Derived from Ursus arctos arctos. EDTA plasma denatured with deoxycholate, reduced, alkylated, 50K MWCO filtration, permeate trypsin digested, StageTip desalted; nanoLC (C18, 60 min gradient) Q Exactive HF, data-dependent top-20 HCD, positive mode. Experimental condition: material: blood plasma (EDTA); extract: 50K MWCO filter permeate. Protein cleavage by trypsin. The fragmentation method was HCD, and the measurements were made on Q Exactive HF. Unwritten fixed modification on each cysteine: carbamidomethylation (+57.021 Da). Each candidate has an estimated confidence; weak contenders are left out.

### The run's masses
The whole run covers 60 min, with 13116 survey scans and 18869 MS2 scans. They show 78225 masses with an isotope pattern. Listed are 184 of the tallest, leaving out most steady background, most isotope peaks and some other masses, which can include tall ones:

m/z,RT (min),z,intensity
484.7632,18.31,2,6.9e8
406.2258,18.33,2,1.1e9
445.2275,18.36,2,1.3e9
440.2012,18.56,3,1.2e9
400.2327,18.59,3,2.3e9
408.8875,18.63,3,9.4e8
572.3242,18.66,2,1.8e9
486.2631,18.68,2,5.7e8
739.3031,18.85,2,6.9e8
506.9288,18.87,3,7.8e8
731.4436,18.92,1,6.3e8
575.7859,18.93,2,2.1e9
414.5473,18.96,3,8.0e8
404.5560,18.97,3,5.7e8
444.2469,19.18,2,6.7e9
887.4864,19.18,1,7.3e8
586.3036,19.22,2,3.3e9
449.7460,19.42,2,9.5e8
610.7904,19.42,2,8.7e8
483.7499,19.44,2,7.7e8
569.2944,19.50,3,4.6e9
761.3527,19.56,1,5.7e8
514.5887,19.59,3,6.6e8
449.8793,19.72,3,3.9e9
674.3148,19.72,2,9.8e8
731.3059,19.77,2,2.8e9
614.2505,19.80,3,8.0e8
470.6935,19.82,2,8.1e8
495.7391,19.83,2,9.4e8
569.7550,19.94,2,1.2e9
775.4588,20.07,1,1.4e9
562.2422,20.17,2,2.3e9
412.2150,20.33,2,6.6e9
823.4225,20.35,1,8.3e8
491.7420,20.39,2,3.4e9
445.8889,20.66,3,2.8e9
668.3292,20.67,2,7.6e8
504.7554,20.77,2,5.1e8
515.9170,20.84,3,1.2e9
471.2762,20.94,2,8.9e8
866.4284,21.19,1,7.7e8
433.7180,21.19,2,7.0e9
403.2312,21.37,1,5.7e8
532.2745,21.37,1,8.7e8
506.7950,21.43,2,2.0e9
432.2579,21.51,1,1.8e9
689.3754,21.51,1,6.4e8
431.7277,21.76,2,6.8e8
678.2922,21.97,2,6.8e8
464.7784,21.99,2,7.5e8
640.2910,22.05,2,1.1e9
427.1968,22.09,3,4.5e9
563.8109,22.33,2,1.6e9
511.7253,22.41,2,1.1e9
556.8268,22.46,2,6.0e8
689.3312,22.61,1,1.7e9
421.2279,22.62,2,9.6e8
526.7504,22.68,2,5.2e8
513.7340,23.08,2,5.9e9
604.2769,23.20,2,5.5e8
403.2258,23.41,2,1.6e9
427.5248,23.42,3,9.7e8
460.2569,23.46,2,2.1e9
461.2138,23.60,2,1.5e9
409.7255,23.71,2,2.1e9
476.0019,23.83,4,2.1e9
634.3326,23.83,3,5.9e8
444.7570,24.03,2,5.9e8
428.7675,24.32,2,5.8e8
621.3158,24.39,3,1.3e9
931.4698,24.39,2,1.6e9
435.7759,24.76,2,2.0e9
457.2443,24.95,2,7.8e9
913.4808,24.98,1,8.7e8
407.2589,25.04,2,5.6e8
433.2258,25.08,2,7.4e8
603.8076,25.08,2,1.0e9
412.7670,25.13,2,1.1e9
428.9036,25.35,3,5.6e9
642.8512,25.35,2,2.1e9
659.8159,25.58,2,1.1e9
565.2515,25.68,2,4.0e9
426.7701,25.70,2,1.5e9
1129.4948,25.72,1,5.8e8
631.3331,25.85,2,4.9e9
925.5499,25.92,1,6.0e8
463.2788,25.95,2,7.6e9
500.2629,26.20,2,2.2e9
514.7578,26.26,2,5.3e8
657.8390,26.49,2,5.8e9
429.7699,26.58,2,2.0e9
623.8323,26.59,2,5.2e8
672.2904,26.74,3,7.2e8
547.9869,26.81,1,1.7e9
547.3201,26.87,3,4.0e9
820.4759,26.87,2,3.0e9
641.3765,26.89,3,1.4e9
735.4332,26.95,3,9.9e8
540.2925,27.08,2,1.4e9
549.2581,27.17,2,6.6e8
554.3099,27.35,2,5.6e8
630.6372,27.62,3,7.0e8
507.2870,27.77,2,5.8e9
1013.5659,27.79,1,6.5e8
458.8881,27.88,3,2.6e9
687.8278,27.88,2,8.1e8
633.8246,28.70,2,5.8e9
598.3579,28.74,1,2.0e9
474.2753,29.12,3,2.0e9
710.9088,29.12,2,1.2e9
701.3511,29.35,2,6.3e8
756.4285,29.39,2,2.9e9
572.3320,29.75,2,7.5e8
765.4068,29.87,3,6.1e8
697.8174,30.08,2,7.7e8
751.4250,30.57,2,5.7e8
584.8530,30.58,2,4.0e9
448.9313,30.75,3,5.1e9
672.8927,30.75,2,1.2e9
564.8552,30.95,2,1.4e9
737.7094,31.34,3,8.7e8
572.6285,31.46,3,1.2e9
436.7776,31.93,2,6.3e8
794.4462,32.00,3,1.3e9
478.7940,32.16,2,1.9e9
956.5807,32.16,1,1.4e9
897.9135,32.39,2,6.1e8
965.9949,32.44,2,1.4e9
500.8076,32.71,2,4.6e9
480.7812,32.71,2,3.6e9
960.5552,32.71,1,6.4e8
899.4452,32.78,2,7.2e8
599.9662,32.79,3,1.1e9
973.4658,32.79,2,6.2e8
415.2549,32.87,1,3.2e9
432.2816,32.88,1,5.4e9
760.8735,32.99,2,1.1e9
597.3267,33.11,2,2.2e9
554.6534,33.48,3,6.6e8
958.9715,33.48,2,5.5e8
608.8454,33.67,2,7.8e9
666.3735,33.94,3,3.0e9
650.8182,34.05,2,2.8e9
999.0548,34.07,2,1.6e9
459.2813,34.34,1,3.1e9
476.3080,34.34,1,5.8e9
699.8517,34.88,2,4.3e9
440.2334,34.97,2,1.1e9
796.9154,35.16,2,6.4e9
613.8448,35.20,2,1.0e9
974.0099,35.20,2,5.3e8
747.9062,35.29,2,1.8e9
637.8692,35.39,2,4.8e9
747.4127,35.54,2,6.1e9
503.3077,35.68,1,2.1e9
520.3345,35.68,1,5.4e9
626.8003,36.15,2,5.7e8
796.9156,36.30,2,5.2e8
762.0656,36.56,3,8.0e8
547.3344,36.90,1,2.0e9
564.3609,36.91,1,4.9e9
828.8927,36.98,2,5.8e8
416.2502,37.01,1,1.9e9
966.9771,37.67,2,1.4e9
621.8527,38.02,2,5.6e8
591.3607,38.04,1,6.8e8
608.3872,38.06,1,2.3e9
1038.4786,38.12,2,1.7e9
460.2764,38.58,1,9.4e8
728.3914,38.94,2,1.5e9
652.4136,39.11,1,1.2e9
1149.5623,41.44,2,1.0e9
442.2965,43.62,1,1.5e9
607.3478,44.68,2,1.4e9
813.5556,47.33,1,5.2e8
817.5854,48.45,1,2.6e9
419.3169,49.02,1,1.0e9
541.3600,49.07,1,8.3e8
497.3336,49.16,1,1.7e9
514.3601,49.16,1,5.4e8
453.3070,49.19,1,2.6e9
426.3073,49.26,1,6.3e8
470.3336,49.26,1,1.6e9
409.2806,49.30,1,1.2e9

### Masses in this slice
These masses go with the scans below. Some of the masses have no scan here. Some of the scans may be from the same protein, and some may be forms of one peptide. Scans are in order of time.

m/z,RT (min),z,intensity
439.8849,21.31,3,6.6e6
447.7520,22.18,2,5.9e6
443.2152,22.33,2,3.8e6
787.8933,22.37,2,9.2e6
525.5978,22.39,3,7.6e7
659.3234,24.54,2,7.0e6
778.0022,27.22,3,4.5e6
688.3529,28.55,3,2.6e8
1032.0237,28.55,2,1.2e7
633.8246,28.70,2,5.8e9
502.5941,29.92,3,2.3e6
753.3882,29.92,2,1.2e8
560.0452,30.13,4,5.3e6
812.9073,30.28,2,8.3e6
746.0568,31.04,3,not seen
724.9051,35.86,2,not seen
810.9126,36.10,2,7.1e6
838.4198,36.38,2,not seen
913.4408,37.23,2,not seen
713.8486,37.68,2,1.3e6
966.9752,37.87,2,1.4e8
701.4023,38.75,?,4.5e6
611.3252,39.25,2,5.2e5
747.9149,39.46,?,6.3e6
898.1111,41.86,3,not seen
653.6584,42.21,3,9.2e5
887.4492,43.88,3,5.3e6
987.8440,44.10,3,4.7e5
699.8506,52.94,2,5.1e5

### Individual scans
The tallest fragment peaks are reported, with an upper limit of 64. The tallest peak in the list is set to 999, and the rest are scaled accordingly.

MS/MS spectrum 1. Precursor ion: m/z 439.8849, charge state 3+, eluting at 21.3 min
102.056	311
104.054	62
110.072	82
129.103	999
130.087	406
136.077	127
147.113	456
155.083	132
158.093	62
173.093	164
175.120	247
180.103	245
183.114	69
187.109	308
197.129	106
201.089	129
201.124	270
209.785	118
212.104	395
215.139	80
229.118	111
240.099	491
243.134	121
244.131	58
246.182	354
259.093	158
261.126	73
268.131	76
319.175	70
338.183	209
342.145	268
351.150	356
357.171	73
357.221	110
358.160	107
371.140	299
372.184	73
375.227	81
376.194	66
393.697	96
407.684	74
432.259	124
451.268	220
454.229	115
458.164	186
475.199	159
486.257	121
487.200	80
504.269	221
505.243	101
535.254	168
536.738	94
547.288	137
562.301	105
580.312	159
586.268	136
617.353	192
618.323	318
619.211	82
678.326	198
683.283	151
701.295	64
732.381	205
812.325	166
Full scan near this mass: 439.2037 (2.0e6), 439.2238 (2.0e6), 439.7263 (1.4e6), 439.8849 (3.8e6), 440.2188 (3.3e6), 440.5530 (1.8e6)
What each peak is: 102.056 -> Imm-E, 104.054 -> Imm-M, 129.103 -> y1-H2O+, 130.087 -> y1-NH3+, 147.113 -> y1+, 240.099 -> b2-H2O+, 246.182 -> y2+, 342.145 -> b6-H2O++, 351.150 -> b6++, 358.160 -> int(DLE), 371.140 -> b3-H2O+, 375.227 -> y3+, 486.257 -> y4-H2O+, 504.269 -> y4+, 536.738 -> b9++, 586.268 -> b5+, 617.353 -> y5+, 683.283 -> b6-H2O+, 701.295 -> b6+, 732.381 -> y6+
Possible peptides: {"QEMS(-18.01)KDLEEVK": "tentative", "QE(-18.01)MSKDLEEVK": "tentative"}
The doubt is over which residue is modified.
From: Apolipoprotein A-I (APOA1, A0A452S0P0, Ursus americanus)

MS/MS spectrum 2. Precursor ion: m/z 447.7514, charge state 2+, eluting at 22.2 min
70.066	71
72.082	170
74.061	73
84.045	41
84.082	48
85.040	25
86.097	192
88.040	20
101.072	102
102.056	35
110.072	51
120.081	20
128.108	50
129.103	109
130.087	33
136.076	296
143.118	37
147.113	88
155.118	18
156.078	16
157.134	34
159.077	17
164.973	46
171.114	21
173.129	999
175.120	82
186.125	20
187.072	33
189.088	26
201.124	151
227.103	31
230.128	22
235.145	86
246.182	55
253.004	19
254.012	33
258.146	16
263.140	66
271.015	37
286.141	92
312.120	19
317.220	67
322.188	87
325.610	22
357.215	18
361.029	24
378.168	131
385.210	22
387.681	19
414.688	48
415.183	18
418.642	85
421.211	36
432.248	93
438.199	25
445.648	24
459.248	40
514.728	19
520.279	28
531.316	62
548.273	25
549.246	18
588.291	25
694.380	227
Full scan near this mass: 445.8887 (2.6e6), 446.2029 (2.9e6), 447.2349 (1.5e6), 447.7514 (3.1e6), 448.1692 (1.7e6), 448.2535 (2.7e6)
What each peak is: 72.082 -> Imm-V, 74.061 -> a1+, 84.082 -> Imm-K-NH3, 88.040 -> Imm-D, 129.103 -> y1-H2O+, 130.087 -> y1-NH3+, 136.076 -> Imm-Y, 143.118 -> int(AV-CO), 147.113 -> y1+, 159.077 -> int(DA-CO), 171.114 -> int(AV), 173.129 -> a2+, 187.072 -> int(DA), 201.124 -> b2+, 235.145 -> int(VY-CO), 246.182 -> y2+, 263.140 -> int(VY), 286.141 -> int(VDA), 317.220 -> y3+, 378.168 -> int(YVD), 385.210 -> int(VDAV), 432.248 -> y4+, 531.316 -> y5+, 694.380 -> y6+
Possible peptides: {"TVYVDAVK": "firm"}
From: Apolipoprotein A-I (APOA1, A0A452S0P0, Ursus americanus)

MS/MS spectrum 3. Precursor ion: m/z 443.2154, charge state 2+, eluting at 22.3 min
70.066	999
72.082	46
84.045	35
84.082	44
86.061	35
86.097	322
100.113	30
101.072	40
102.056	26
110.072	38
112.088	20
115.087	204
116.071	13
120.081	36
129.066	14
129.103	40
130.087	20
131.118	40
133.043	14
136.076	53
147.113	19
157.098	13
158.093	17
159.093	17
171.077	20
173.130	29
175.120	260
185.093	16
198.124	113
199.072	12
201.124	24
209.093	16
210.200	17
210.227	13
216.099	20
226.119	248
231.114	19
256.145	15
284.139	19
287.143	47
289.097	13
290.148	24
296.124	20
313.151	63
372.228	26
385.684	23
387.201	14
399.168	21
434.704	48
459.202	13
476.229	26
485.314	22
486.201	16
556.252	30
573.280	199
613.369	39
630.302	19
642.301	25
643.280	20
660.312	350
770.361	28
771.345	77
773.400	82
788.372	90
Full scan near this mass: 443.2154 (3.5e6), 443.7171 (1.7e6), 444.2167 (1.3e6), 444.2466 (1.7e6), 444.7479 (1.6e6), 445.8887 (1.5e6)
What each peak is: 70.066 -> Imm-P, 84.045 -> Imm-Q-NH3, 101.072 -> Imm-Q, 112.088 -> Imm-R-NH3, 157.098 -> int(SP-CO), 158.093 -> y1-NH3+, 159.093 -> Imm-W, 175.120 -> y1+, 185.093 -> int(SP), 198.124 -> a2+, 209.093 -> b2-NH3+, 216.099 -> int(QS), 226.119 -> b2+, 256.145 -> int(PW-CO), 284.139 -> int(PW), 287.143 -> y4++, 290.148 -> y2+, 296.124 -> b3-NH3+, 313.151 -> b3+, 385.684 -> y6-H2O++, 399.168 -> int(PWD), 434.704 -> prec-NH3++, 459.202 -> y3-NH3+, 476.229 -> y3+, 486.201 -> int(SPWD), 556.252 -> y4-NH3+, 573.280 -> y4+, 642.301 -> y5-H2O+, 643.280 -> y5-NH3+, 660.312 -> y5+, 770.361 -> y6-H2O+, 771.345 -> y6-NH3+, 788.372 -> y6+
Possible peptides: {"PQSPWDR": "firm"}
From: Apolipoprotein A-I (APOA1, A0A452S0P0, Ursus americanus)

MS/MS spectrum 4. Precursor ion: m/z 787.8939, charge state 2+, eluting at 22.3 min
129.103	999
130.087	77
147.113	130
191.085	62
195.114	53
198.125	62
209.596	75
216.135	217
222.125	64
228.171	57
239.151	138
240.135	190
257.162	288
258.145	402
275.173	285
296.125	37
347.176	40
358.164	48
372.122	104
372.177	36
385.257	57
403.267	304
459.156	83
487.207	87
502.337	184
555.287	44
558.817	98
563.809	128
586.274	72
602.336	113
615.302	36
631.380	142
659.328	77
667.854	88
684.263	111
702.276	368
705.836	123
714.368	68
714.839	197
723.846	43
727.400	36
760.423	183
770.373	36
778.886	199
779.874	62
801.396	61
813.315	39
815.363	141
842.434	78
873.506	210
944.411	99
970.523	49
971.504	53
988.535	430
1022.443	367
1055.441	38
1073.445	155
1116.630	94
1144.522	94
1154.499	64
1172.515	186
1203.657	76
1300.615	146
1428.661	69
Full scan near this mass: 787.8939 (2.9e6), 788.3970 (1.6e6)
What each peak is: 129.103 -> y1-H2O+, 130.087 -> y1-NH3+, 147.113 -> y1+, 198.125 -> int(SK-H2O), 216.135 -> int(SK), 228.171 -> int(VK), 257.162 -> y2-H2O+, 258.145 -> y2-NH3+, 275.173 -> y2+, 347.176 -> int(MSK), 358.164 -> int(DLE), 372.122 -> b3+, 372.177 -> int(LEE), 385.257 -> y3-H2O+, 403.267 -> y3+, 459.156 -> b4+, 487.207 -> int(DLEE), 502.337 -> y4+, 558.817 -> y9++, 602.336 -> y10++, 631.380 -> y5+, 667.854 -> y11++, 684.263 -> b6-H2O+, 702.276 -> b6+, 705.836 -> b12-H2O++, 714.839 -> b12++, 760.423 -> y6+, 778.886 -> prec-H2O++, 815.363 -> b7+, 873.506 -> y7+, 944.411 -> b8+, 970.523 -> y8-H2O+, 971.504 -> y8-NH3+, 988.535 -> y8+, 1055.441 -> b9-H2O+, 1073.445 -> b9+, 1116.630 -> y9+, 1144.522 -> a10+, 1154.499 -> b10-H2O+, 1172.515 -> b10+, 1203.657 -> y10+, 1300.615 -> b11+, 1428.661 -> b12+
Possible peptides: {"(-17.03)-QEMSKDLEEVKQK": "firm"}
From: Apolipoprotein A-I (APOA1, A0A452S0P0, Ursus americanus)

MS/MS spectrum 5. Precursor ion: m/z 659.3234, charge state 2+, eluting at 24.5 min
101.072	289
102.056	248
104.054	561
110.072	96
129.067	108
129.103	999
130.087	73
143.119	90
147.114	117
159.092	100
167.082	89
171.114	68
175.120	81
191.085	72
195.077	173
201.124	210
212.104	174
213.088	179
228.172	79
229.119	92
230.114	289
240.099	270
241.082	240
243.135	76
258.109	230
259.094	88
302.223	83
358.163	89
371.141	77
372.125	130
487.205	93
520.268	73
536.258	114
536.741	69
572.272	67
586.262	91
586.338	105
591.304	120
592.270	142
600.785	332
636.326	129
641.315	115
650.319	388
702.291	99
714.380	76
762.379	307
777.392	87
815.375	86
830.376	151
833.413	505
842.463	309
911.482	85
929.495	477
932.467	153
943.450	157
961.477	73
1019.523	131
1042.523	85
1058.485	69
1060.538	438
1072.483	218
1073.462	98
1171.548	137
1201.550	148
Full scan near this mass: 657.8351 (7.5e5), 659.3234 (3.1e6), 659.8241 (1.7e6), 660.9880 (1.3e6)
What each peak is: 101.072 -> a1+, 102.056 -> Imm-E, 104.054 -> Imm-M, 129.103 -> y1-H2O+, 130.087 -> y1-NH3+, 147.114 -> y1+, 201.124 -> int(DL-CO), 228.172 -> y2-H2O+, 229.119 -> int(DL), 230.114 -> a2+, 240.099 -> b2-H2O+, 241.082 -> b2-NH3+, 258.109 -> b2+, 371.141 -> b3-H2O+, 372.125 -> b3-NH3+, 536.741 -> b9++, 586.262 -> b10++, 650.319 -> prec-H2O++, 714.380 -> y6+, 815.375 -> b7-NH3+, 842.463 -> y7+, 911.482 -> y8-H2O+, 929.495 -> y8+, 1042.523 -> y9-H2O+, 1060.538 -> y9+, 1171.548 -> b10+
Possible peptides: {"QEMSKDLE(-18.01)EVK": "speculative", "QEMSKDLEE(-18.01)VK": "speculative", "QEMSKD(-18.01)LEEVK": "speculative"}
The doubt is over which residue is modified.
From: Apolipoprotein A-I (APOA1, A0A452S0P0, Ursus americanus)

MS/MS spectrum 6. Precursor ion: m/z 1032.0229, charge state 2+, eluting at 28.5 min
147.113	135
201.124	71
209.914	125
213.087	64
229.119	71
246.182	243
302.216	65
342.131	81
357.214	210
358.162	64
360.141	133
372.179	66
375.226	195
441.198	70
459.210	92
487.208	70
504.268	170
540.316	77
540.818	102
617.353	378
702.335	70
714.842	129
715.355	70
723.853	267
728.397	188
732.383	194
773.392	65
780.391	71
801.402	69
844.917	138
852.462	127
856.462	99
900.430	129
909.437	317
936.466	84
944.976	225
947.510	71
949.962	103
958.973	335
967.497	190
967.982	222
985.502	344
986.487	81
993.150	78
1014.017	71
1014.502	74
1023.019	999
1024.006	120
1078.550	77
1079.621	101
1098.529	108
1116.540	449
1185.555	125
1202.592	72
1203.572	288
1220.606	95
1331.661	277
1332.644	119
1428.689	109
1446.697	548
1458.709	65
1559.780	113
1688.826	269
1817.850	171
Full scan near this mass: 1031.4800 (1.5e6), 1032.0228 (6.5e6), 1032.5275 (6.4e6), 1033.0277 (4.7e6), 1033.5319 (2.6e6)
What each peak is: 147.113 -> y1+, 201.124 -> int(EV-CO), 213.087 -> b2-H2O+, 229.119 -> int(EV), 246.182 -> y2+, 342.131 -> b3-H2O+, 357.214 -> y3-H2O+, 358.162 -> int(DLE), 360.141 -> b3+, 372.179 -> int(LEE), 375.226 -> y3+, 441.198 -> b4-H2O+, 459.210 -> b4+, 487.208 -> int(DLEE), 504.268 -> y4+, 617.353 -> y5+, 714.842 -> b12-H2O++, 715.355 -> y6-NH3+, 723.853 -> b12++, 728.397 -> b6+, 732.383 -> y6+, 780.391 -> b13++, 844.917 -> b14++, 852.462 -> y14++, 856.462 -> b7+, 900.430 -> b15-H2O++, 909.437 -> b15++, 947.510 -> y8+, 949.962 -> b16-H2O++, 958.973 -> b16++, 967.497 -> y16++, 985.502 -> b8+, 1023.019 -> prec-H2O++, 1078.550 -> y9+, 1098.529 -> b9-H2O+, 1116.540 -> b9+, 1185.555 -> b10-H2O+, 1203.572 -> b10+, 1331.661 -> b11+, 1428.689 -> b12-H2O+, 1446.697 -> b12+, 1559.780 -> b13+, 1688.826 -> b14+
Possible peptides: {"ETEVLRQEMSKDLEEVK": "firm"}
From: Apolipoprotein A-I (APOA1, A0A452S0P0, Ursus americanus)

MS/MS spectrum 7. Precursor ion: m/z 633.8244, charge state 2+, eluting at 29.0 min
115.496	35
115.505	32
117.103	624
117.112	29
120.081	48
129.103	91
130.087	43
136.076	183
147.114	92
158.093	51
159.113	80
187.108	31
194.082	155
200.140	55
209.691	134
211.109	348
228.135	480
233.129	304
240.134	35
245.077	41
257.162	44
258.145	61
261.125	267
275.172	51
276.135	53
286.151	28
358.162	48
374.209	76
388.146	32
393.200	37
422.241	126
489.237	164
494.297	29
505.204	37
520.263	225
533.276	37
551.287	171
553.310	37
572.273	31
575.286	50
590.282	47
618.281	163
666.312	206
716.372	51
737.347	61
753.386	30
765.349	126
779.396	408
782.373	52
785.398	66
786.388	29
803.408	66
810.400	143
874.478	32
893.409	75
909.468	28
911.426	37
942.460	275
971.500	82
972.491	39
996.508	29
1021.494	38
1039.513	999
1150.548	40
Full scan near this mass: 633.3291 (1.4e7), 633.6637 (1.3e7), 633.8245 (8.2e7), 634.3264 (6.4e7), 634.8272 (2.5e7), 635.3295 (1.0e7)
What each peak is: 120.081 -> Imm-F, 129.103 -> y1-H2O+, 130.087 -> y1-NH3+, 136.076 -> Imm-Y, 147.114 -> y1+, 200.140 -> a2+, 211.109 -> b2-NH3+, 228.135 -> b2+, 233.129 -> int(PY-CO), 245.077 -> int(DE), 257.162 -> y2-H2O+, 258.145 -> y2-NH3+, 261.125 -> int(PY), 275.172 -> y2+, 276.135 -> int(FQ), 358.162 -> int(LDE), 374.209 -> int(PYL), 422.241 -> y3+, 489.237 -> int(PYLD), 520.263 -> y8++, 533.276 -> y4-H2O+, 551.287 -> y4+, 575.286 -> y9-H2O++, 618.281 -> int(PYLDE), 666.312 -> y5+, 765.349 -> int(PYLDEF), 779.396 -> y6+, 942.460 -> y7+, 1021.494 -> y8-H2O+, 1039.513 -> y8+, 1150.548 -> y9-NH3+
Possible peptides: {"VQPYLDEFQK": "firm"}
From: Apolipoprotein A-I (APOA1, A0A452S0P0, Ursus americanus)

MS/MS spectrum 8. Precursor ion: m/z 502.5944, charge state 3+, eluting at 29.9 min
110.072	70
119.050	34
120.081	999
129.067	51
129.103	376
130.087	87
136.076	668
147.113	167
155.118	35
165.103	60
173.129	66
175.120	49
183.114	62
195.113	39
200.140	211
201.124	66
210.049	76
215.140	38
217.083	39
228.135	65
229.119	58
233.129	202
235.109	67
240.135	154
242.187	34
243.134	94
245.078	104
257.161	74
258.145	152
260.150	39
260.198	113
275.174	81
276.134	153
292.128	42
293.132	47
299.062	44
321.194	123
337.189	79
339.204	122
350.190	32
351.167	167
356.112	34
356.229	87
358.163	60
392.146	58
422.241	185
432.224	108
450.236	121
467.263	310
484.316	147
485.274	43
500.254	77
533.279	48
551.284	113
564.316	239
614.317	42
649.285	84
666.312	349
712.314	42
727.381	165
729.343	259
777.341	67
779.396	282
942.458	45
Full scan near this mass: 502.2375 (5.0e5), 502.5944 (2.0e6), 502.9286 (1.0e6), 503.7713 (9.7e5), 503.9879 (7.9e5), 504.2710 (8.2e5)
Relative to scan 7, the neutral mass is about 239.13 Da heavier. Recurring here: that scan's y1+, y2+, y3+, y4+, y5+, y6+ and y7+. Moved by the same mass: scan 7's b2+ to 467.263 (b4+ here).
What each peak is: 120.081 -> Imm-F, 129.103 -> y1-H2O+, 130.087 -> y1-NH3+, 136.076 -> Imm-Y, 147.113 -> y1+, 200.140 -> int(VQ-CO), 201.124 -> int(LD-CO), 217.083 -> int(DE-CO), 228.135 -> int(VQ), 229.119 -> int(LD), 240.135 -> b2+, 245.078 -> int(DE), 257.161 -> y2-H2O+, 258.145 -> y2-NH3+, 275.174 -> y2+, 276.134 -> int(FQ), 321.194 -> b3-H2O+, 339.204 -> b3+, 356.229 -> int(KVQ), 358.163 -> int(LDE), 392.146 -> int(DEF), 422.241 -> y3+, 450.236 -> b4-NH3+, 467.263 -> b4+, 533.279 -> y4-H2O+, 551.284 -> y4+, 564.316 -> b5+, 649.285 -> y5-NH3+, 666.312 -> y5+, 727.381 -> b6+, 779.396 -> y6+, 942.458 -> y7+
Possible peptides: {"(-17.03)-QKVQPYLDEFQK": "firm"}
From: Apolipoprotein A-I (APOA1, A0A452S0P0, Ursus americanus)

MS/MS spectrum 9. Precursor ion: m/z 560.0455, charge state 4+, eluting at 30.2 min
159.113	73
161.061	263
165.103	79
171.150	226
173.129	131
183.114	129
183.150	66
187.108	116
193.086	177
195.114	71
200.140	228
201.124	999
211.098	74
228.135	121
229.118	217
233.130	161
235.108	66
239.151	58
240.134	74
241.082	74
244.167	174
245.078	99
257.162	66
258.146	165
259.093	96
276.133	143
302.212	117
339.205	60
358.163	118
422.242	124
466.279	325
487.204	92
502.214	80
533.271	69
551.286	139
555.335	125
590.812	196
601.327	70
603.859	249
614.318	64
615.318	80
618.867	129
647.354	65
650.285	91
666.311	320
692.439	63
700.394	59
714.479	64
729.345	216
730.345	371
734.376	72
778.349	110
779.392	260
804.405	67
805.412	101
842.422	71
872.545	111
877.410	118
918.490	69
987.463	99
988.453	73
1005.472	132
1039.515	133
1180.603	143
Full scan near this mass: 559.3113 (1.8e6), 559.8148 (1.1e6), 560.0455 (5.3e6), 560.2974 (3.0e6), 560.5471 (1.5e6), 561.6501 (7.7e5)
What each peak is: 201.124 -> a2+, 229.118 -> b2+, 257.162 -> y2-H2O+, 258.146 -> y2-NH3+, 358.163 -> b3+, 422.242 -> y3+, 487.204 -> b4+, 533.271 -> y4-H2O+, 551.286 -> y4+, 590.812 -> b10-NH3++, 666.311 -> y5+, 779.392 -> y6+, 842.422 -> b7+, 1039.515 -> y8+
Possible peptides: {"DLEEVKQKVQPYLDEFQK picked at isotope +1": "firm"}
From: Apolipoprotein A-I (APOA1, A0A452S0P0, Ursus americanus)

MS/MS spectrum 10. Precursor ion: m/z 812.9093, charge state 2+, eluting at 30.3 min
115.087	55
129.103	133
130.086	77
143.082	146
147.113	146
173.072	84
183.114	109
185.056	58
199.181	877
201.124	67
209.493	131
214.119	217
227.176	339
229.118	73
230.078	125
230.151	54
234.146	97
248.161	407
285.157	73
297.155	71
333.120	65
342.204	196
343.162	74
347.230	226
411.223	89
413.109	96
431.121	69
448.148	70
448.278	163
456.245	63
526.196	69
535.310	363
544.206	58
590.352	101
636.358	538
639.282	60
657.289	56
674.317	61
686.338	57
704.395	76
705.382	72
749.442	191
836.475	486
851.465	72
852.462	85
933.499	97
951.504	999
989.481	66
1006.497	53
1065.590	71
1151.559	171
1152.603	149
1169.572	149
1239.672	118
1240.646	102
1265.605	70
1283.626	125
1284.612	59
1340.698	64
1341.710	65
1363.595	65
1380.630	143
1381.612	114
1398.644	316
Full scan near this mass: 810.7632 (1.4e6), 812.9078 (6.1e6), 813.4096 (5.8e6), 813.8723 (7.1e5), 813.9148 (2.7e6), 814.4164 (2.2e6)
What each peak is: 129.103 -> y1-H2O+, 130.086 -> y1-NH3+, 147.113 -> y1+, 183.114 -> int(SL-H2O), 199.181 -> a2+, 201.124 -> int(SL), 227.176 -> b2+, 229.118 -> int(LD), 230.078 -> int(DN), 230.151 -> y2-H2O+, 248.161 -> y2+, 333.120 -> int(NW(+31.99)), 342.204 -> b3+, 343.162 -> int(LDN), 347.230 -> y3+, 448.148 -> int(DNW(+31.99)), 448.278 -> y4+, 456.245 -> b4+, 535.310 -> y5+, 636.358 -> y6+, 657.289 -> b5-NH3+, 674.317 -> b5+, 749.442 -> y7+, 836.475 -> y8+, 933.499 -> y9-H2O+, 951.504 -> y9+, 1151.559 -> y10-H2O+, 1169.572 -> y10+, 1265.605 -> y11-H2O+, 1283.626 -> y11+, 1380.630 -> y12-H2O+, 1381.612 -> y12-NH3+, 1398.644 -> y12+
Possible peptides: {"LLDNW(+31.99)DSLTSTVTK": "good"}
From: Apolipoprotein A-I (APOA1, A0A452S0P0, Ursus americanus)

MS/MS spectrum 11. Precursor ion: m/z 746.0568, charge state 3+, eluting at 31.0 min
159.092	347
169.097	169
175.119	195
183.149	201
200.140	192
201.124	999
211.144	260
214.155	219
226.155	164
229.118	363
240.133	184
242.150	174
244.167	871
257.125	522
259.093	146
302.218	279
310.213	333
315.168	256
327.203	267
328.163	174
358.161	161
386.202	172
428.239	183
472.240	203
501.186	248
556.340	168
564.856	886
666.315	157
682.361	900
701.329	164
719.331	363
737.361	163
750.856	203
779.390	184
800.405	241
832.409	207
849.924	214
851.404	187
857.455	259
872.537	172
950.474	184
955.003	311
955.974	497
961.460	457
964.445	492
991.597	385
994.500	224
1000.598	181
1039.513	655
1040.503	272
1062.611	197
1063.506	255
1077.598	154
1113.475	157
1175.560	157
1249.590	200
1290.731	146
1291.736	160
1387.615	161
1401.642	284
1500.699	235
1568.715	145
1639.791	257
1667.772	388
Compared with scan 7, the neutral mass is about 969.51 Da heavier. The peaks in common include scan 7's y5+, y6+ and y8+.
What each peak is: 201.124 -> a2+, 229.118 -> b2+, 358.161 -> b3+, 666.315 -> y5+, 779.390 -> y6+, 1039.513 -> y8+, 1249.590 -> y10-NH3+
Possible peptides: {"DLEEVKQKVQPYLDEFQK": "good"}
From: Apolipoprotein A-I (APOA1, A0A452S0P0, Ursus americanus)

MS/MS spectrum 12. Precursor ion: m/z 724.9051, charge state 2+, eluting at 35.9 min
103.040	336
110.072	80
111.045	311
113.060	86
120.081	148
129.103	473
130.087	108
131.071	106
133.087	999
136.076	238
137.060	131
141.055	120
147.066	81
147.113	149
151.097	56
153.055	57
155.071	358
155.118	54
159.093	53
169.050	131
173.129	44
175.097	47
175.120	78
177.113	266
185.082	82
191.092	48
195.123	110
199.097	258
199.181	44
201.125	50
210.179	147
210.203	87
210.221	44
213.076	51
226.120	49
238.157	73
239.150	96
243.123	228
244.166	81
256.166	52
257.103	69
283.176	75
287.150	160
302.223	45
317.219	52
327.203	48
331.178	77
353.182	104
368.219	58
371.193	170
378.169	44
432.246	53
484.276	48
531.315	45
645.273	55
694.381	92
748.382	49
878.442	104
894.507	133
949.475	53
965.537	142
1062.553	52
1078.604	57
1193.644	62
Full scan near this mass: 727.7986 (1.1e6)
Against scan 2, this peptide measures about 554.31 Da heavier. The peaks in common include scan 2's y1+, y3+, y4+, y5+ and y6+.
What each peak is: 129.103 -> y1-H2O+, 130.087 -> y1-NH3+, 136.076 -> Imm-Y, 147.113 -> y1+, 238.157 -> b2-H2O+, 256.166 -> b2+, 317.219 -> y3+, 353.182 -> b3-H2O+, 371.193 -> b3+, 378.169 -> int(YVD), 432.246 -> y4+, 484.276 -> b4+, 531.315 -> y5+, 694.381 -> y6+, 965.537 -> y9+, 1193.644 -> y11+
Possible peptides: {"(+27.99)-VKDLATVYVDAVK": "fair", "VK(+27.99)DLATVYVDAVK": "speculative"}
The doubt is over which residue is modified.
From: Apolipoprotein A-I (APOA1, A0A452S0P0, Ursus americanus)

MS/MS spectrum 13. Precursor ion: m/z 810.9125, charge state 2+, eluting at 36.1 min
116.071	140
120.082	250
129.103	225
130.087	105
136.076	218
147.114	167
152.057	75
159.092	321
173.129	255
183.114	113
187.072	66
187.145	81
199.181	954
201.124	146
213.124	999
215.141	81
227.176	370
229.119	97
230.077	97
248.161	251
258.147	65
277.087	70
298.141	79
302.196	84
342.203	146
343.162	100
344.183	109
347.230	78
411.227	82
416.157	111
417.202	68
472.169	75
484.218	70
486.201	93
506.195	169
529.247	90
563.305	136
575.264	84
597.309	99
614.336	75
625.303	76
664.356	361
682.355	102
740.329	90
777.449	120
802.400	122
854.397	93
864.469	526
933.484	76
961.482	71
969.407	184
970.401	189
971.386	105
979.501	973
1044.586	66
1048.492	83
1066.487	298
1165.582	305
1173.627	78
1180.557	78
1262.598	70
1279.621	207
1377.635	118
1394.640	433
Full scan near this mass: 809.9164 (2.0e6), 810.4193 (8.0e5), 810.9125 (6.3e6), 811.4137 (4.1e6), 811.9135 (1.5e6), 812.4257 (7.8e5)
Against scan 10, the neutral mass is about 3.99 Da lighter. Recurring here: that scan's b2+, b3+, y1+, y2+ and y3+. Moved by the same mass: scan 10's y10+ to 1165.582, y11+ to 1279.621, y12+ to 1394.640.
What each peak is: 129.103 -> y1-H2O+, 130.087 -> y1-NH3+, 147.114 -> y1+, 159.092 -> Imm-W, 173.129 -> int(SL-CO), 183.114 -> int(SL-H2O), 187.145 -> int(LT-CO), 199.181 -> a2+, 201.124 -> int(SL), 215.141 -> int(LT), 227.176 -> b2+, 229.119 -> int(LD), 230.077 -> int(DN), 248.161 -> y2+, 342.203 -> b3+, 343.162 -> int(LDN), 347.230 -> y3+, 416.157 -> int(DNW), 417.202 -> int(DSLT), 563.305 -> y5+, 625.303 -> b5-NH3+, 664.356 -> y6+, 740.329 -> b6-NH3+, 802.400 -> prec-NH3++, 864.469 -> y8+, 961.482 -> y9-H2O+, 979.501 -> y9+, 1165.582 -> y10+, 1262.598 -> y11-NH3+, 1279.621 -> y11+, 1377.635 -> y12-NH3+, 1394.640 -> y12+
Possible peptides: {"LLDNWDSLTS(+27.99)TVTK": "tentative", "LLDNWDSLTST(+27.99)VTK": "speculative"}
The doubt is over which residue is modified.
From: Apolipoprotein A-I (APOA1, A0A452S0P0, Ursus americanus)

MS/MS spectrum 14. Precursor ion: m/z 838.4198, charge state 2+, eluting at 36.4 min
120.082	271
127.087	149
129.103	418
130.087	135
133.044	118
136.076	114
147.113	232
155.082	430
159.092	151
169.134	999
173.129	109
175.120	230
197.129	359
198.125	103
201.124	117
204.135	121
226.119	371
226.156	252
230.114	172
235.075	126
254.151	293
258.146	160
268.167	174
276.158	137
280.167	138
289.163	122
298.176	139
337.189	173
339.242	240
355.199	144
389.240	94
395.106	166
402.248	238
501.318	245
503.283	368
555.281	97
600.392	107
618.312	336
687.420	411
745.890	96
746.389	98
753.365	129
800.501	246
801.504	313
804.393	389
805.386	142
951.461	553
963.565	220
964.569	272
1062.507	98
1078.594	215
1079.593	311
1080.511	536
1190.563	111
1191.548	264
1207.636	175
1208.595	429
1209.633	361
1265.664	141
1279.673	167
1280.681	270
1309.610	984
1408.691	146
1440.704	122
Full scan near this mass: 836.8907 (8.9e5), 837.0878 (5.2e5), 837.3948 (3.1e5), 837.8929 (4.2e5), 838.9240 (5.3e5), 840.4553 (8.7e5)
What each peak is: 120.082 -> Imm-F, 129.103 -> y1-H2O+, 130.087 -> y1-NH3+, 147.113 -> y1+, 159.092 -> Imm-W, 254.151 -> int(GPV), 258.146 -> y2-H2O+, 268.167 -> b3+, 276.158 -> y2+, 280.167 -> int(PVT-H2O), 298.176 -> int(PVT), 355.199 -> int(GPVT), 389.240 -> y3+, 503.283 -> y4+, 555.281 -> int(PVTQE), 618.312 -> y5+, 753.365 -> y12++, 804.393 -> y6+, 951.461 -> y7+, 1062.507 -> y8-H2O+, 1080.511 -> y8+, 1190.563 -> y9-H2O+, 1191.548 -> y9-NH3+, 1309.610 -> y10+, 1408.691 -> y11+
Possible peptides: {"LGPVTQEFWDNLEK": "tentative", "IGPVTQEFWDNLEK": "tentative"}
The sequence fits with Ile and with Leu.
From: Apolipoprotein A-I (APOA1, A0A452S0P0, Ursus americanus)

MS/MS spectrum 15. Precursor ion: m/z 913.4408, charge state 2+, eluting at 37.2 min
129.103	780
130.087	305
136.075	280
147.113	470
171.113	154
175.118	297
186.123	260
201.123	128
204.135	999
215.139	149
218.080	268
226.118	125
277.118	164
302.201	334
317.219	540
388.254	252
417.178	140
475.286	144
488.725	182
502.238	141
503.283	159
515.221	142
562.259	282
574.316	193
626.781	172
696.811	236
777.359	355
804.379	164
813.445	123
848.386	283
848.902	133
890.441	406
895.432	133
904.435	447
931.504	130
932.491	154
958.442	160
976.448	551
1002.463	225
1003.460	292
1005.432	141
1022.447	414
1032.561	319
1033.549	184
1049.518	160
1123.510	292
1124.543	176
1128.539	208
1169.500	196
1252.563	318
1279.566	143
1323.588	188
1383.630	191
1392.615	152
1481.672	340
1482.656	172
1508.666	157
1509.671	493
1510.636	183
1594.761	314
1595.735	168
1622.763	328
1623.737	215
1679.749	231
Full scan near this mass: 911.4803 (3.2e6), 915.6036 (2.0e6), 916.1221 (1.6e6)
What each peak is: 129.103 -> y1-H2O+, 130.087 -> y1-NH3+, 136.075 -> Imm-Y, 147.113 -> y1+, 171.113 -> int(VA), 186.123 -> y2-H2O+, 204.135 -> y2+, 277.118 -> int(FE), 317.219 -> y3+, 388.254 -> y4+, 488.725 -> b9++, 503.283 -> y5+, 515.221 -> b5+, 562.259 -> b10++, 574.316 -> y6+, 626.781 -> b11++, 777.359 -> b7+, 848.386 -> b8+, 848.902 -> y16++, 904.435 -> prec-H2O++, 958.442 -> b9-H2O+, 976.448 -> b9+, 1049.518 -> y10+, 1123.510 -> b10+, 1252.563 -> b11+, 1323.588 -> b12+, 1509.671 -> b14+, 1622.763 -> b15+, 1679.749 -> b16+
Possible peptides: {"EGGRDYVAQFEAS(+27.99)ALGK": "good"}
From: Apolipoprotein A-I (APOA1, A0A452S0P0, Ursus americanus)

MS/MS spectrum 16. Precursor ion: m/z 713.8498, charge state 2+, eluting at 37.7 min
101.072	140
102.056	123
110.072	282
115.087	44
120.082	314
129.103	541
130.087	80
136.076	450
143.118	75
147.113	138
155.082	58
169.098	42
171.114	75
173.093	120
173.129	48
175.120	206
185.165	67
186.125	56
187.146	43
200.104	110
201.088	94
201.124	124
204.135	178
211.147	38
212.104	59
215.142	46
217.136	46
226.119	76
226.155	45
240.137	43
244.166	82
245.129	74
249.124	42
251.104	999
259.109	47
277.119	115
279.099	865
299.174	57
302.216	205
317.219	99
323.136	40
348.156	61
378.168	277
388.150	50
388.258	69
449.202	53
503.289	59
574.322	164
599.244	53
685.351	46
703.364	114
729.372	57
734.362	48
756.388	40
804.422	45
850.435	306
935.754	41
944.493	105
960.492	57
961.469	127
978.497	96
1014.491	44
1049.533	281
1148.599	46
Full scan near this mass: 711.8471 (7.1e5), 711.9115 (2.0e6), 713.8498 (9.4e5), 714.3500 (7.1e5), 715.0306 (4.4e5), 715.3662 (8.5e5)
Compared with scan 15, the neutral mass is about 399.18 Da lighter. The peaks in common include that scan's y1+, y2+, y3+, y4+, y5+, y6+ and y10+. Shifted by that mass: that scan's b7+ to 378.168 (b3+ here), b8+ to 449.202 (b4+ here).
What each peak is: 101.072 -> Imm-Q, 102.056 -> Imm-E, 120.082 -> Imm-F, 129.103 -> y1-H2O+, 130.087 -> y1-NH3+, 136.076 -> Imm-Y, 143.118 -> int(VA-CO), 147.113 -> y1+, 171.114 -> int(VA), 173.093 -> int(EA-CO), 186.125 -> y2-H2O+, 200.104 -> int(AQ), 201.088 -> int(EA), 204.135 -> y2+, 249.124 -> int(FE-CO), 251.104 -> a2+, 259.109 -> int(FE-H2O), 277.119 -> int(FE), 279.099 -> b2+, 299.174 -> int(VAQ), 317.219 -> y3+, 348.156 -> int(FEA), 378.168 -> b3+, 388.258 -> y4+, 449.202 -> b4+, 503.289 -> y5+, 574.322 -> y6+, 685.351 -> y7-H2O+, 703.364 -> y7+, 850.435 -> y8+, 960.492 -> y9-H2O+, 961.469 -> y9-NH3+, 978.497 -> y9+, 1049.533 -> y10+, 1148.599 -> y11+
Possible peptides: {"DYVAQFEAS(+27.99)ALGK": "good"}
From: Apolipoprotein A-I (APOA1, A0A452S0P0, Ursus americanus)

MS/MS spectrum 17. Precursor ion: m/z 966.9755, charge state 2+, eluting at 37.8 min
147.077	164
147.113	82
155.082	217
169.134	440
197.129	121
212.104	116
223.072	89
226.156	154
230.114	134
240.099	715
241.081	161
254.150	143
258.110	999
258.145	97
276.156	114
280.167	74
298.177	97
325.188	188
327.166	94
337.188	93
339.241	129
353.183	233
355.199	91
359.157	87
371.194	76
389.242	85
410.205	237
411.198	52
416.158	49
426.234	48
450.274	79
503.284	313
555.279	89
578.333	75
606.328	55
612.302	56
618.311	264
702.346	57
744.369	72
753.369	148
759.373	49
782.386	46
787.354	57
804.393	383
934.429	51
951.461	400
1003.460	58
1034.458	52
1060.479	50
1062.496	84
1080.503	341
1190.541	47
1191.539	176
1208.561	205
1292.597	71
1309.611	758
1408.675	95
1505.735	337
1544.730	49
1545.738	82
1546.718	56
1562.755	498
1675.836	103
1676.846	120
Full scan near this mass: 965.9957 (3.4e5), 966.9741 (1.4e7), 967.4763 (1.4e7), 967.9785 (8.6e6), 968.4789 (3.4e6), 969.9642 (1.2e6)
What each peak is: 147.113 -> y1+, 155.082 -> int(GP), 169.134 -> int(PV-CO), 197.129 -> int(PV), 230.114 -> a2+, 240.099 -> b2-H2O+, 241.081 -> b2-NH3+, 254.150 -> int(GPV), 258.110 -> b2+, 258.145 -> y2-H2O+, 276.156 -> y2+, 280.167 -> int(PVT-H2O), 298.177 -> int(PVT), 353.183 -> b3-H2O+, 355.199 -> int(GPVT), 359.157 -> int(TQE), 371.194 -> b3+, 389.242 -> y3+, 410.205 -> b4-H2O+, 416.158 -> int(WDN), 426.234 -> int(PVTQ), 503.284 -> y4+, 555.279 -> int(PVTQE), 606.328 -> b6-H2O+, 618.311 -> y5+, 702.346 -> int(PVTQEF), 744.369 -> y12-H2O++, 753.369 -> y12++, 804.393 -> y6+, 934.429 -> y7-NH3+, 951.461 -> y7+, 1062.496 -> y8-H2O+, 1080.503 -> y8+, 1190.541 -> y9-H2O+, 1191.539 -> y9-NH3+, 1208.561 -> y9+, 1309.611 -> y10+, 1408.675 -> y11+, 1505.735 -> y12+, 1545.738 -> y13-NH3+, 1562.755 -> y13+, 1675.836 -> y14+, 1676.846 -> y14+ 13C
Possible peptides: {"EQLGPVTQEFWDNLEK": "tentative", "EQIGPVTQEFWDNLEK": "tentative"}
The sequence fits with Ile and with Leu.
From: Apolipoprotein A-I (APOA1, A0A452S0P0, Ursus americanus)

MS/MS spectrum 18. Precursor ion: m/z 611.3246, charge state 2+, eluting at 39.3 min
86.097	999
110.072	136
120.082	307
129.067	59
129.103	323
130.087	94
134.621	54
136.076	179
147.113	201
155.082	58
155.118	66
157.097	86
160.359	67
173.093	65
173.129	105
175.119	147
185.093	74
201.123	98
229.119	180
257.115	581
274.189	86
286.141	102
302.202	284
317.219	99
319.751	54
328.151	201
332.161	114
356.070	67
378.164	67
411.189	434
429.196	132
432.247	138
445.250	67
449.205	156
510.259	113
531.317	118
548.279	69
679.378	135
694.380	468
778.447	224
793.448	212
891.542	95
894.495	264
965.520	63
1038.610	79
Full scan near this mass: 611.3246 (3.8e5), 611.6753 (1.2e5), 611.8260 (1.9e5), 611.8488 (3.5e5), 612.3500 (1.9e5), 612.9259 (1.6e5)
Relative to scan 2, the neutral mass is about 327.15 Da heavier. Shared peaks include that scan's y1+, y3+, y4+, y5+ and y6+.
What each peak is: 86.097 -> Imm-L/I, 129.103 -> y1-H2O+, 130.087 -> y1-NH3+, 136.076 -> Imm-Y, 147.113 -> y1+, 155.082 -> int(AT-H2O), 173.093 -> int(AT), 173.129 -> int(TV-CO), 201.123 -> int(TV), 229.119 -> a2+, 257.115 -> b2+, 286.141 -> int(VDA), 317.219 -> y3+, 328.151 -> b3+, 378.164 -> int(YVD), 411.189 -> b4-H2O+, 429.196 -> b4+, 432.247 -> y4+, 449.205 -> int(YVDA), 510.259 -> b5-H2O+, 531.317 -> y5+, 694.380 -> y6+, 793.448 -> y7+, 894.495 -> y8+
Possible peptides: {"(+27.99)-DLATVYVDAVK": "good"}
From: Apolipoprotein A-I (APOA1, A0A452S0P0, Ursus americanus)

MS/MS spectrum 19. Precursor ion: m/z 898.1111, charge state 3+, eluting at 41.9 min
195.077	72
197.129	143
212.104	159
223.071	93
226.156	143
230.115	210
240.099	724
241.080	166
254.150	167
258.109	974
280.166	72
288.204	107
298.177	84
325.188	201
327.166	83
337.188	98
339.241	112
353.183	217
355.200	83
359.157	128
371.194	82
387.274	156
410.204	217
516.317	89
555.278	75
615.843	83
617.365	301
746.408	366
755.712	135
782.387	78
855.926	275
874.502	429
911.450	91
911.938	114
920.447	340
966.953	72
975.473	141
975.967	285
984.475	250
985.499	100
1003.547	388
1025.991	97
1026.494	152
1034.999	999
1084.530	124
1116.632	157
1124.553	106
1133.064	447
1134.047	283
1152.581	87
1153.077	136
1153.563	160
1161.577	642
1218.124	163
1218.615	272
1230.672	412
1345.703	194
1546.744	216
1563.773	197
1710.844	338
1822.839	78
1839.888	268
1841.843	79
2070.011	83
What each peak is: 197.129 -> int(PV), 230.115 -> a2+, 240.099 -> b2-H2O+, 241.080 -> b2-NH3+, 254.150 -> int(GPV), 258.109 -> b2+, 280.166 -> int(PVT-H2O), 288.204 -> y2+, 298.177 -> int(PVT), 353.183 -> b3-H2O+, 355.200 -> int(GPVT), 359.157 -> int(TQE), 371.194 -> b3+, 387.274 -> y3+, 410.204 -> b4-H2O+, 516.317 -> y4+, 555.278 -> int(PVTQE), 615.843 -> y10++, 617.365 -> y5+, 746.408 -> y6+, 782.387 -> y12++, 855.926 -> y13++, 874.502 -> y7+, 911.450 -> y14-H2O++, 911.938 -> y14-NH3++, 920.447 -> y14++, 975.473 -> y15-H2O++, 975.967 -> y15-NH3++, 984.475 -> y15++, 1003.547 -> y8+, 1025.991 -> y16-H2O++, 1026.494 -> y16-NH3++, 1034.999 -> y16++, 1084.530 -> y17++, 1116.632 -> y9+, 1124.553 -> y18-NH3++, 1133.064 -> y18++, 1161.577 -> y19++, 1218.124 -> y20++, 1230.672 -> y10+, 1345.703 -> y11+, 1546.744 -> y12-NH3+, 1563.773 -> y12+, 1710.844 -> y13+, 1839.888 -> y14+
Possible peptides: {"EQIGPVTQEFW(+31.99)DNLEKETEVLR": "good"}
From: Apolipoprotein A-I (APOA1, A0A452S0P0, Ursus americanus)

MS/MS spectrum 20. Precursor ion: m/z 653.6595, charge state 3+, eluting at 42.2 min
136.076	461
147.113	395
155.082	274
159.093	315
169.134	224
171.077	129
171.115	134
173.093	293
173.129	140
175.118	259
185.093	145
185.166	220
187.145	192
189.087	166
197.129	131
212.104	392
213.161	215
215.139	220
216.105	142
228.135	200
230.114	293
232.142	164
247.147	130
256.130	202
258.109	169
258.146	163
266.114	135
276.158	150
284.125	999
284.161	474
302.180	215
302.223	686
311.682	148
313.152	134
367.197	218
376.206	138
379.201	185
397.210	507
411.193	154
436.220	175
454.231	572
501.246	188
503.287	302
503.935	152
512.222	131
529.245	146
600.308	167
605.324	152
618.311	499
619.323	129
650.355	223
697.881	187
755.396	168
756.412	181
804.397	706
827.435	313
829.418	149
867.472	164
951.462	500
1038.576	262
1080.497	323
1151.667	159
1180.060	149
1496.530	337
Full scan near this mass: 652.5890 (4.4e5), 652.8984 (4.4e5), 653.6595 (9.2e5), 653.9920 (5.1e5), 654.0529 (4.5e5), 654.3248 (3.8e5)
What each peak is: 147.113 -> y1+, 155.082 -> int(GP), 159.093 -> Imm-W, 169.134 -> int(PV-CO), 171.115 -> int(LG), 197.129 -> int(PV), 212.104 -> int(TQ-H2O), 228.135 -> int(NL), 230.114 -> int(TQ), 256.130 -> a2+, 258.109 -> int(QE), 258.146 -> y2-H2O+, 266.114 -> b2-H2O+, 276.158 -> y2+, 284.125 -> b2+, 379.201 -> b3-H2O+, 397.210 -> b3+, 436.220 -> b4-H2O+, 454.231 -> b4+, 503.287 -> y4+, 529.245 -> int(WDNL), 600.308 -> y5-H2O+, 618.311 -> y5+, 650.355 -> b6+, 804.397 -> y6+, 829.418 -> y14-H2O++, 951.462 -> y7+, 1080.497 -> y8+
Possible peptides: {"(+26.02)-EQLGPVTQEFWDNLEK": "tentative", "(+26.02)-EQIGPVTQEFWDNLEK": "tentative"}
The sequence fits with Ile and with Leu.
From: Apolipoprotein A-I (APOA1, A0A452S0P0, Ursus americanus)

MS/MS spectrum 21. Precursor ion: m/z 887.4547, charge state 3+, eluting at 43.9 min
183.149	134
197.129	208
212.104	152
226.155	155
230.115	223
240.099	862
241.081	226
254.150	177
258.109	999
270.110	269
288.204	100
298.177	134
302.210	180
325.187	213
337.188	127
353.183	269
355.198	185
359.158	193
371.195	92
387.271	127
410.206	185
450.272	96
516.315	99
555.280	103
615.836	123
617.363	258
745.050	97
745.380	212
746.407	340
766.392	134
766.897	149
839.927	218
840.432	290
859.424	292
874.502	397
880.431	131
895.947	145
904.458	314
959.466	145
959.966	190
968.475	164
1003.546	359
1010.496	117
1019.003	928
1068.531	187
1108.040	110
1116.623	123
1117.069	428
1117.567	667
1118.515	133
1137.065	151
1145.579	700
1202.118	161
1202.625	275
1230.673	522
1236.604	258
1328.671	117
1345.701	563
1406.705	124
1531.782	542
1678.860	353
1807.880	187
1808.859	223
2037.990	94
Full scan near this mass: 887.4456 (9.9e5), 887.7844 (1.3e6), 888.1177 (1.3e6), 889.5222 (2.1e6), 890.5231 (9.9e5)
Compared with scan 19, the neutral mass is about 31.97 Da lighter. Recurring here: that scan's y5+, y6+, y7+, y8+, y9+, y10+, y10++ and y11+. Shifted by that mass, divided by the ion's charge: scan 19's y12+ to 1531.782, y12++ to 766.392, y13+ to 1678.860, y13++ to 839.927, y14+ to 1807.880.
What each peak is: 197.129 -> int(PV), 230.115 -> a2+, 240.099 -> b2-H2O+, 241.081 -> b2-NH3+, 254.150 -> int(GPV), 258.109 -> b2+, 288.204 -> y2+, 298.177 -> int(PVT), 353.183 -> b3-H2O+, 355.198 -> int(GPVT), 359.158 -> int(TQE), 371.195 -> b3+, 387.271 -> y3+, 410.206 -> b4-H2O+, 516.315 -> y4+, 555.280 -> int(PVTQE), 615.836 -> y10++, 617.363 -> y5+, 746.407 -> y6+, 766.392 -> y12++, 766.897 -> y12++ 13C, 839.927 -> y13++, 840.432 -> y13++ 13C, 874.502 -> y7+, 904.458 -> y14++, 959.466 -> y15-H2O++, 959.966 -> y15-NH3++, 968.475 -> y15++, 1003.546 -> y8+, 1010.496 -> y16-NH3++, 1019.003 -> y16++, 1068.531 -> y17++, 1116.623 -> y9+, 1117.069 -> y18++, 1117.567 -> y18++ 13C, 1137.065 -> y19-NH3++, 1145.579 -> y19++, 1202.118 -> y20++, 1202.625 -> y20++ 13C, 1230.673 -> y10+, 1328.671 -> y11-NH3+, 1345.701 -> y11+, 1531.782 -> y12+, 1678.860 -> y13+, 1807.880 -> y14+
Possible peptides: {"EQIGPVTQEFWDNLEKETEVLR": "good"}
From: Apolipoprotein A-I (APOA1, A0A452S0P0, Ursus americanus)

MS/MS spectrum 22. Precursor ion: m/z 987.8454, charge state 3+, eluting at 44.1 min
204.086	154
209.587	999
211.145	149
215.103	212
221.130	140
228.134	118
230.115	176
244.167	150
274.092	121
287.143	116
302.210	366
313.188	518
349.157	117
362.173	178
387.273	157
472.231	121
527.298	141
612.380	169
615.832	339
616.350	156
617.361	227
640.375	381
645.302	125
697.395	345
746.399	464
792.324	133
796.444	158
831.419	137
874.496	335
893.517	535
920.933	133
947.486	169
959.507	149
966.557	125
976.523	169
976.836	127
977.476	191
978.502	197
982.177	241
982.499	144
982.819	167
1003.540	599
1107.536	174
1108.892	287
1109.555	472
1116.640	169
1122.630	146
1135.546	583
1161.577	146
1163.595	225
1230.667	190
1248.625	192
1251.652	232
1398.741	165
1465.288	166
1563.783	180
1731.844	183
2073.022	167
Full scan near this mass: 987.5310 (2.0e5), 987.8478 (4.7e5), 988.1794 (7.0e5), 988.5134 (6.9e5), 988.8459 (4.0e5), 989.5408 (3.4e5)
Compared with scan 19, this peptide measures about 269.20 Da heavier. Recurring here: scan 19's y6+, y7+, y8+, y9+, y10+, y10++, y12+ and y19++.
What each peak is: 387.273 -> y3+, 527.298 -> b4+, 612.380 -> a5+, 615.832 -> y10++, 617.361 -> y5+, 640.375 -> b5+, 697.395 -> b6+, 746.399 -> y6+, 874.496 -> y7+, 893.517 -> b8+, 982.177 -> prec-NH3+++, 1003.540 -> y8+, 1116.640 -> y9+, 1122.630 -> b10+, 1161.577 -> y19++, 1230.667 -> y10+, 1251.652 -> b11+, 1398.741 -> b12+, 1563.783 -> y12+, 1731.844 -> b14+
Possible peptides: {"LREQIGPVTQEFW(+31.99)DNLEKETEVLR": "good"}
From: Apolipoprotein A-I (APOA1, A0A452S0P0, Ursus americanus)

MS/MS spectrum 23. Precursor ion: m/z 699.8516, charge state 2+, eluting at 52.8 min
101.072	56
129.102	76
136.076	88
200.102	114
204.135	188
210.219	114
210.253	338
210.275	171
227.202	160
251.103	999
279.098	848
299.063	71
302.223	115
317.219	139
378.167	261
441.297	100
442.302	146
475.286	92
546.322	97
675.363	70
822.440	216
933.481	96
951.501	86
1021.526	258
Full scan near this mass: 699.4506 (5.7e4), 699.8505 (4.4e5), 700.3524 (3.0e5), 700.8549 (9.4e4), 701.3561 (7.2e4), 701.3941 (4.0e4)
Relative to scan 16, this peptide measures about 28.00 Da lighter. Shared peaks include that scan's b2+, b3+, y2+ and y3+. Moved by the same mass: that scan's y5+ to 475.286, y6+ to 546.322, y7+ to 675.363, y8+ to 822.440, y10+ to 1021.526.
What each peak is: 101.072 -> Imm-Q, 129.102 -> y1-H2O+, 136.076 -> Imm-Y, 200.102 -> int(AQ), 204.135 -> y2+, 251.103 -> a2+, 279.098 -> b2+, 317.219 -> y3+, 378.167 -> b3+, 475.286 -> y5+, 546.322 -> y6+, 675.363 -> y7+, 822.440 -> y8+, 933.481 -> y9-NH3+, 1021.526 -> y10+
Possible peptides: {"DYVAQFEASALGK": "firm"}
From: Apolipoprotein A-I (APOA1, A0A452S0P0, Ursus americanus)

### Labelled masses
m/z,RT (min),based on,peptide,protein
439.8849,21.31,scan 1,QEMS(-18.01)KDLEEVK (site uncertain),APOA1
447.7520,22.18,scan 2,TVYVDAVK,APOA1
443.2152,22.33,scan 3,PQSPWDR,APOA1
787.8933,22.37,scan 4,(-17.03)-QEMSKDLEEVKQK,APOA1
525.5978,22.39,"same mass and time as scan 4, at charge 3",(-17.03)-QEMSKDLEEVKQK,APOA1
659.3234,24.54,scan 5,QEMSKDLE(-18.01)EVK (site uncertain),APOA1
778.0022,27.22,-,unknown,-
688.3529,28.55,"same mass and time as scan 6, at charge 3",ETEVLRQEMSKDLEEVK,APOA1
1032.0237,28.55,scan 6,ETEVLRQEMSKDLEEVK,APOA1
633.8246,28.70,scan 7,VQPYLDEFQK,APOA1
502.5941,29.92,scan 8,(-17.03)-QKVQPYLDEFQK,APOA1
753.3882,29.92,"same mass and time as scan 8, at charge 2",(-17.03)-QKVQPYLDEFQK,APOA1
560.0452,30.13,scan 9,DLEEVKQKVQPYLDEFQK picked at isotope +1,APOA1
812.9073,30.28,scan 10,LLDNW(+31.99)DSLTSTVTK,APOA1
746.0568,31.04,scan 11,DLEEVKQKVQPYLDEFQK,APOA1
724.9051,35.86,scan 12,(+27.99)-VKDLATVYVDAVK (site uncertain),APOA1
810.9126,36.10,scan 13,LLDNWDSLTS(+27.99)TVTK (site uncertain),APOA1
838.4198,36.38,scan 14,LGPVTQEFWDNLEK (I or L uncertain),APOA1
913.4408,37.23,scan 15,EGGRDYVAQFEAS(+27.99)ALGK,APOA1
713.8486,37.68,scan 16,DYVAQFEAS(+27.99)ALGK,APOA1
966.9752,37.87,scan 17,EQLGPVTQEFWDNLEK (I or L uncertain),APOA1
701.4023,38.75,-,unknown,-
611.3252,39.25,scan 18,(+27.99)-DLATVYVDAVK,APOA1
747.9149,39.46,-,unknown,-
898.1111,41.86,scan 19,EQIGPVTQEFW(+31.99)DNLEKETEVLR,APOA1
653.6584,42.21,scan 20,(+26.02)-EQLGPVTQEFWDNLEK (I or L uncertain),APOA1
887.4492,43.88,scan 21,EQIGPVTQEFWDNLEKETEVLR,APOA1
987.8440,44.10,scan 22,LREQIGPVTQEFW(+31.99)DNLEKETEVLR,APOA1
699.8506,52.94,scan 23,DYVAQFEASALGK,APOA1

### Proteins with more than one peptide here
- Scans 1, 2, 3, 4, 5, 6, 7, 8, 9, 10, 11, 12, 13, 14, 15, 16, 17, 18, 19, 20, 21, 22 and 23: 17 peptides of Apolipoprotein A-I (APOA1, A0A452S0P0, Ursus americanus). These scans cover residues 27-63 and 69-129 of its 266 residues.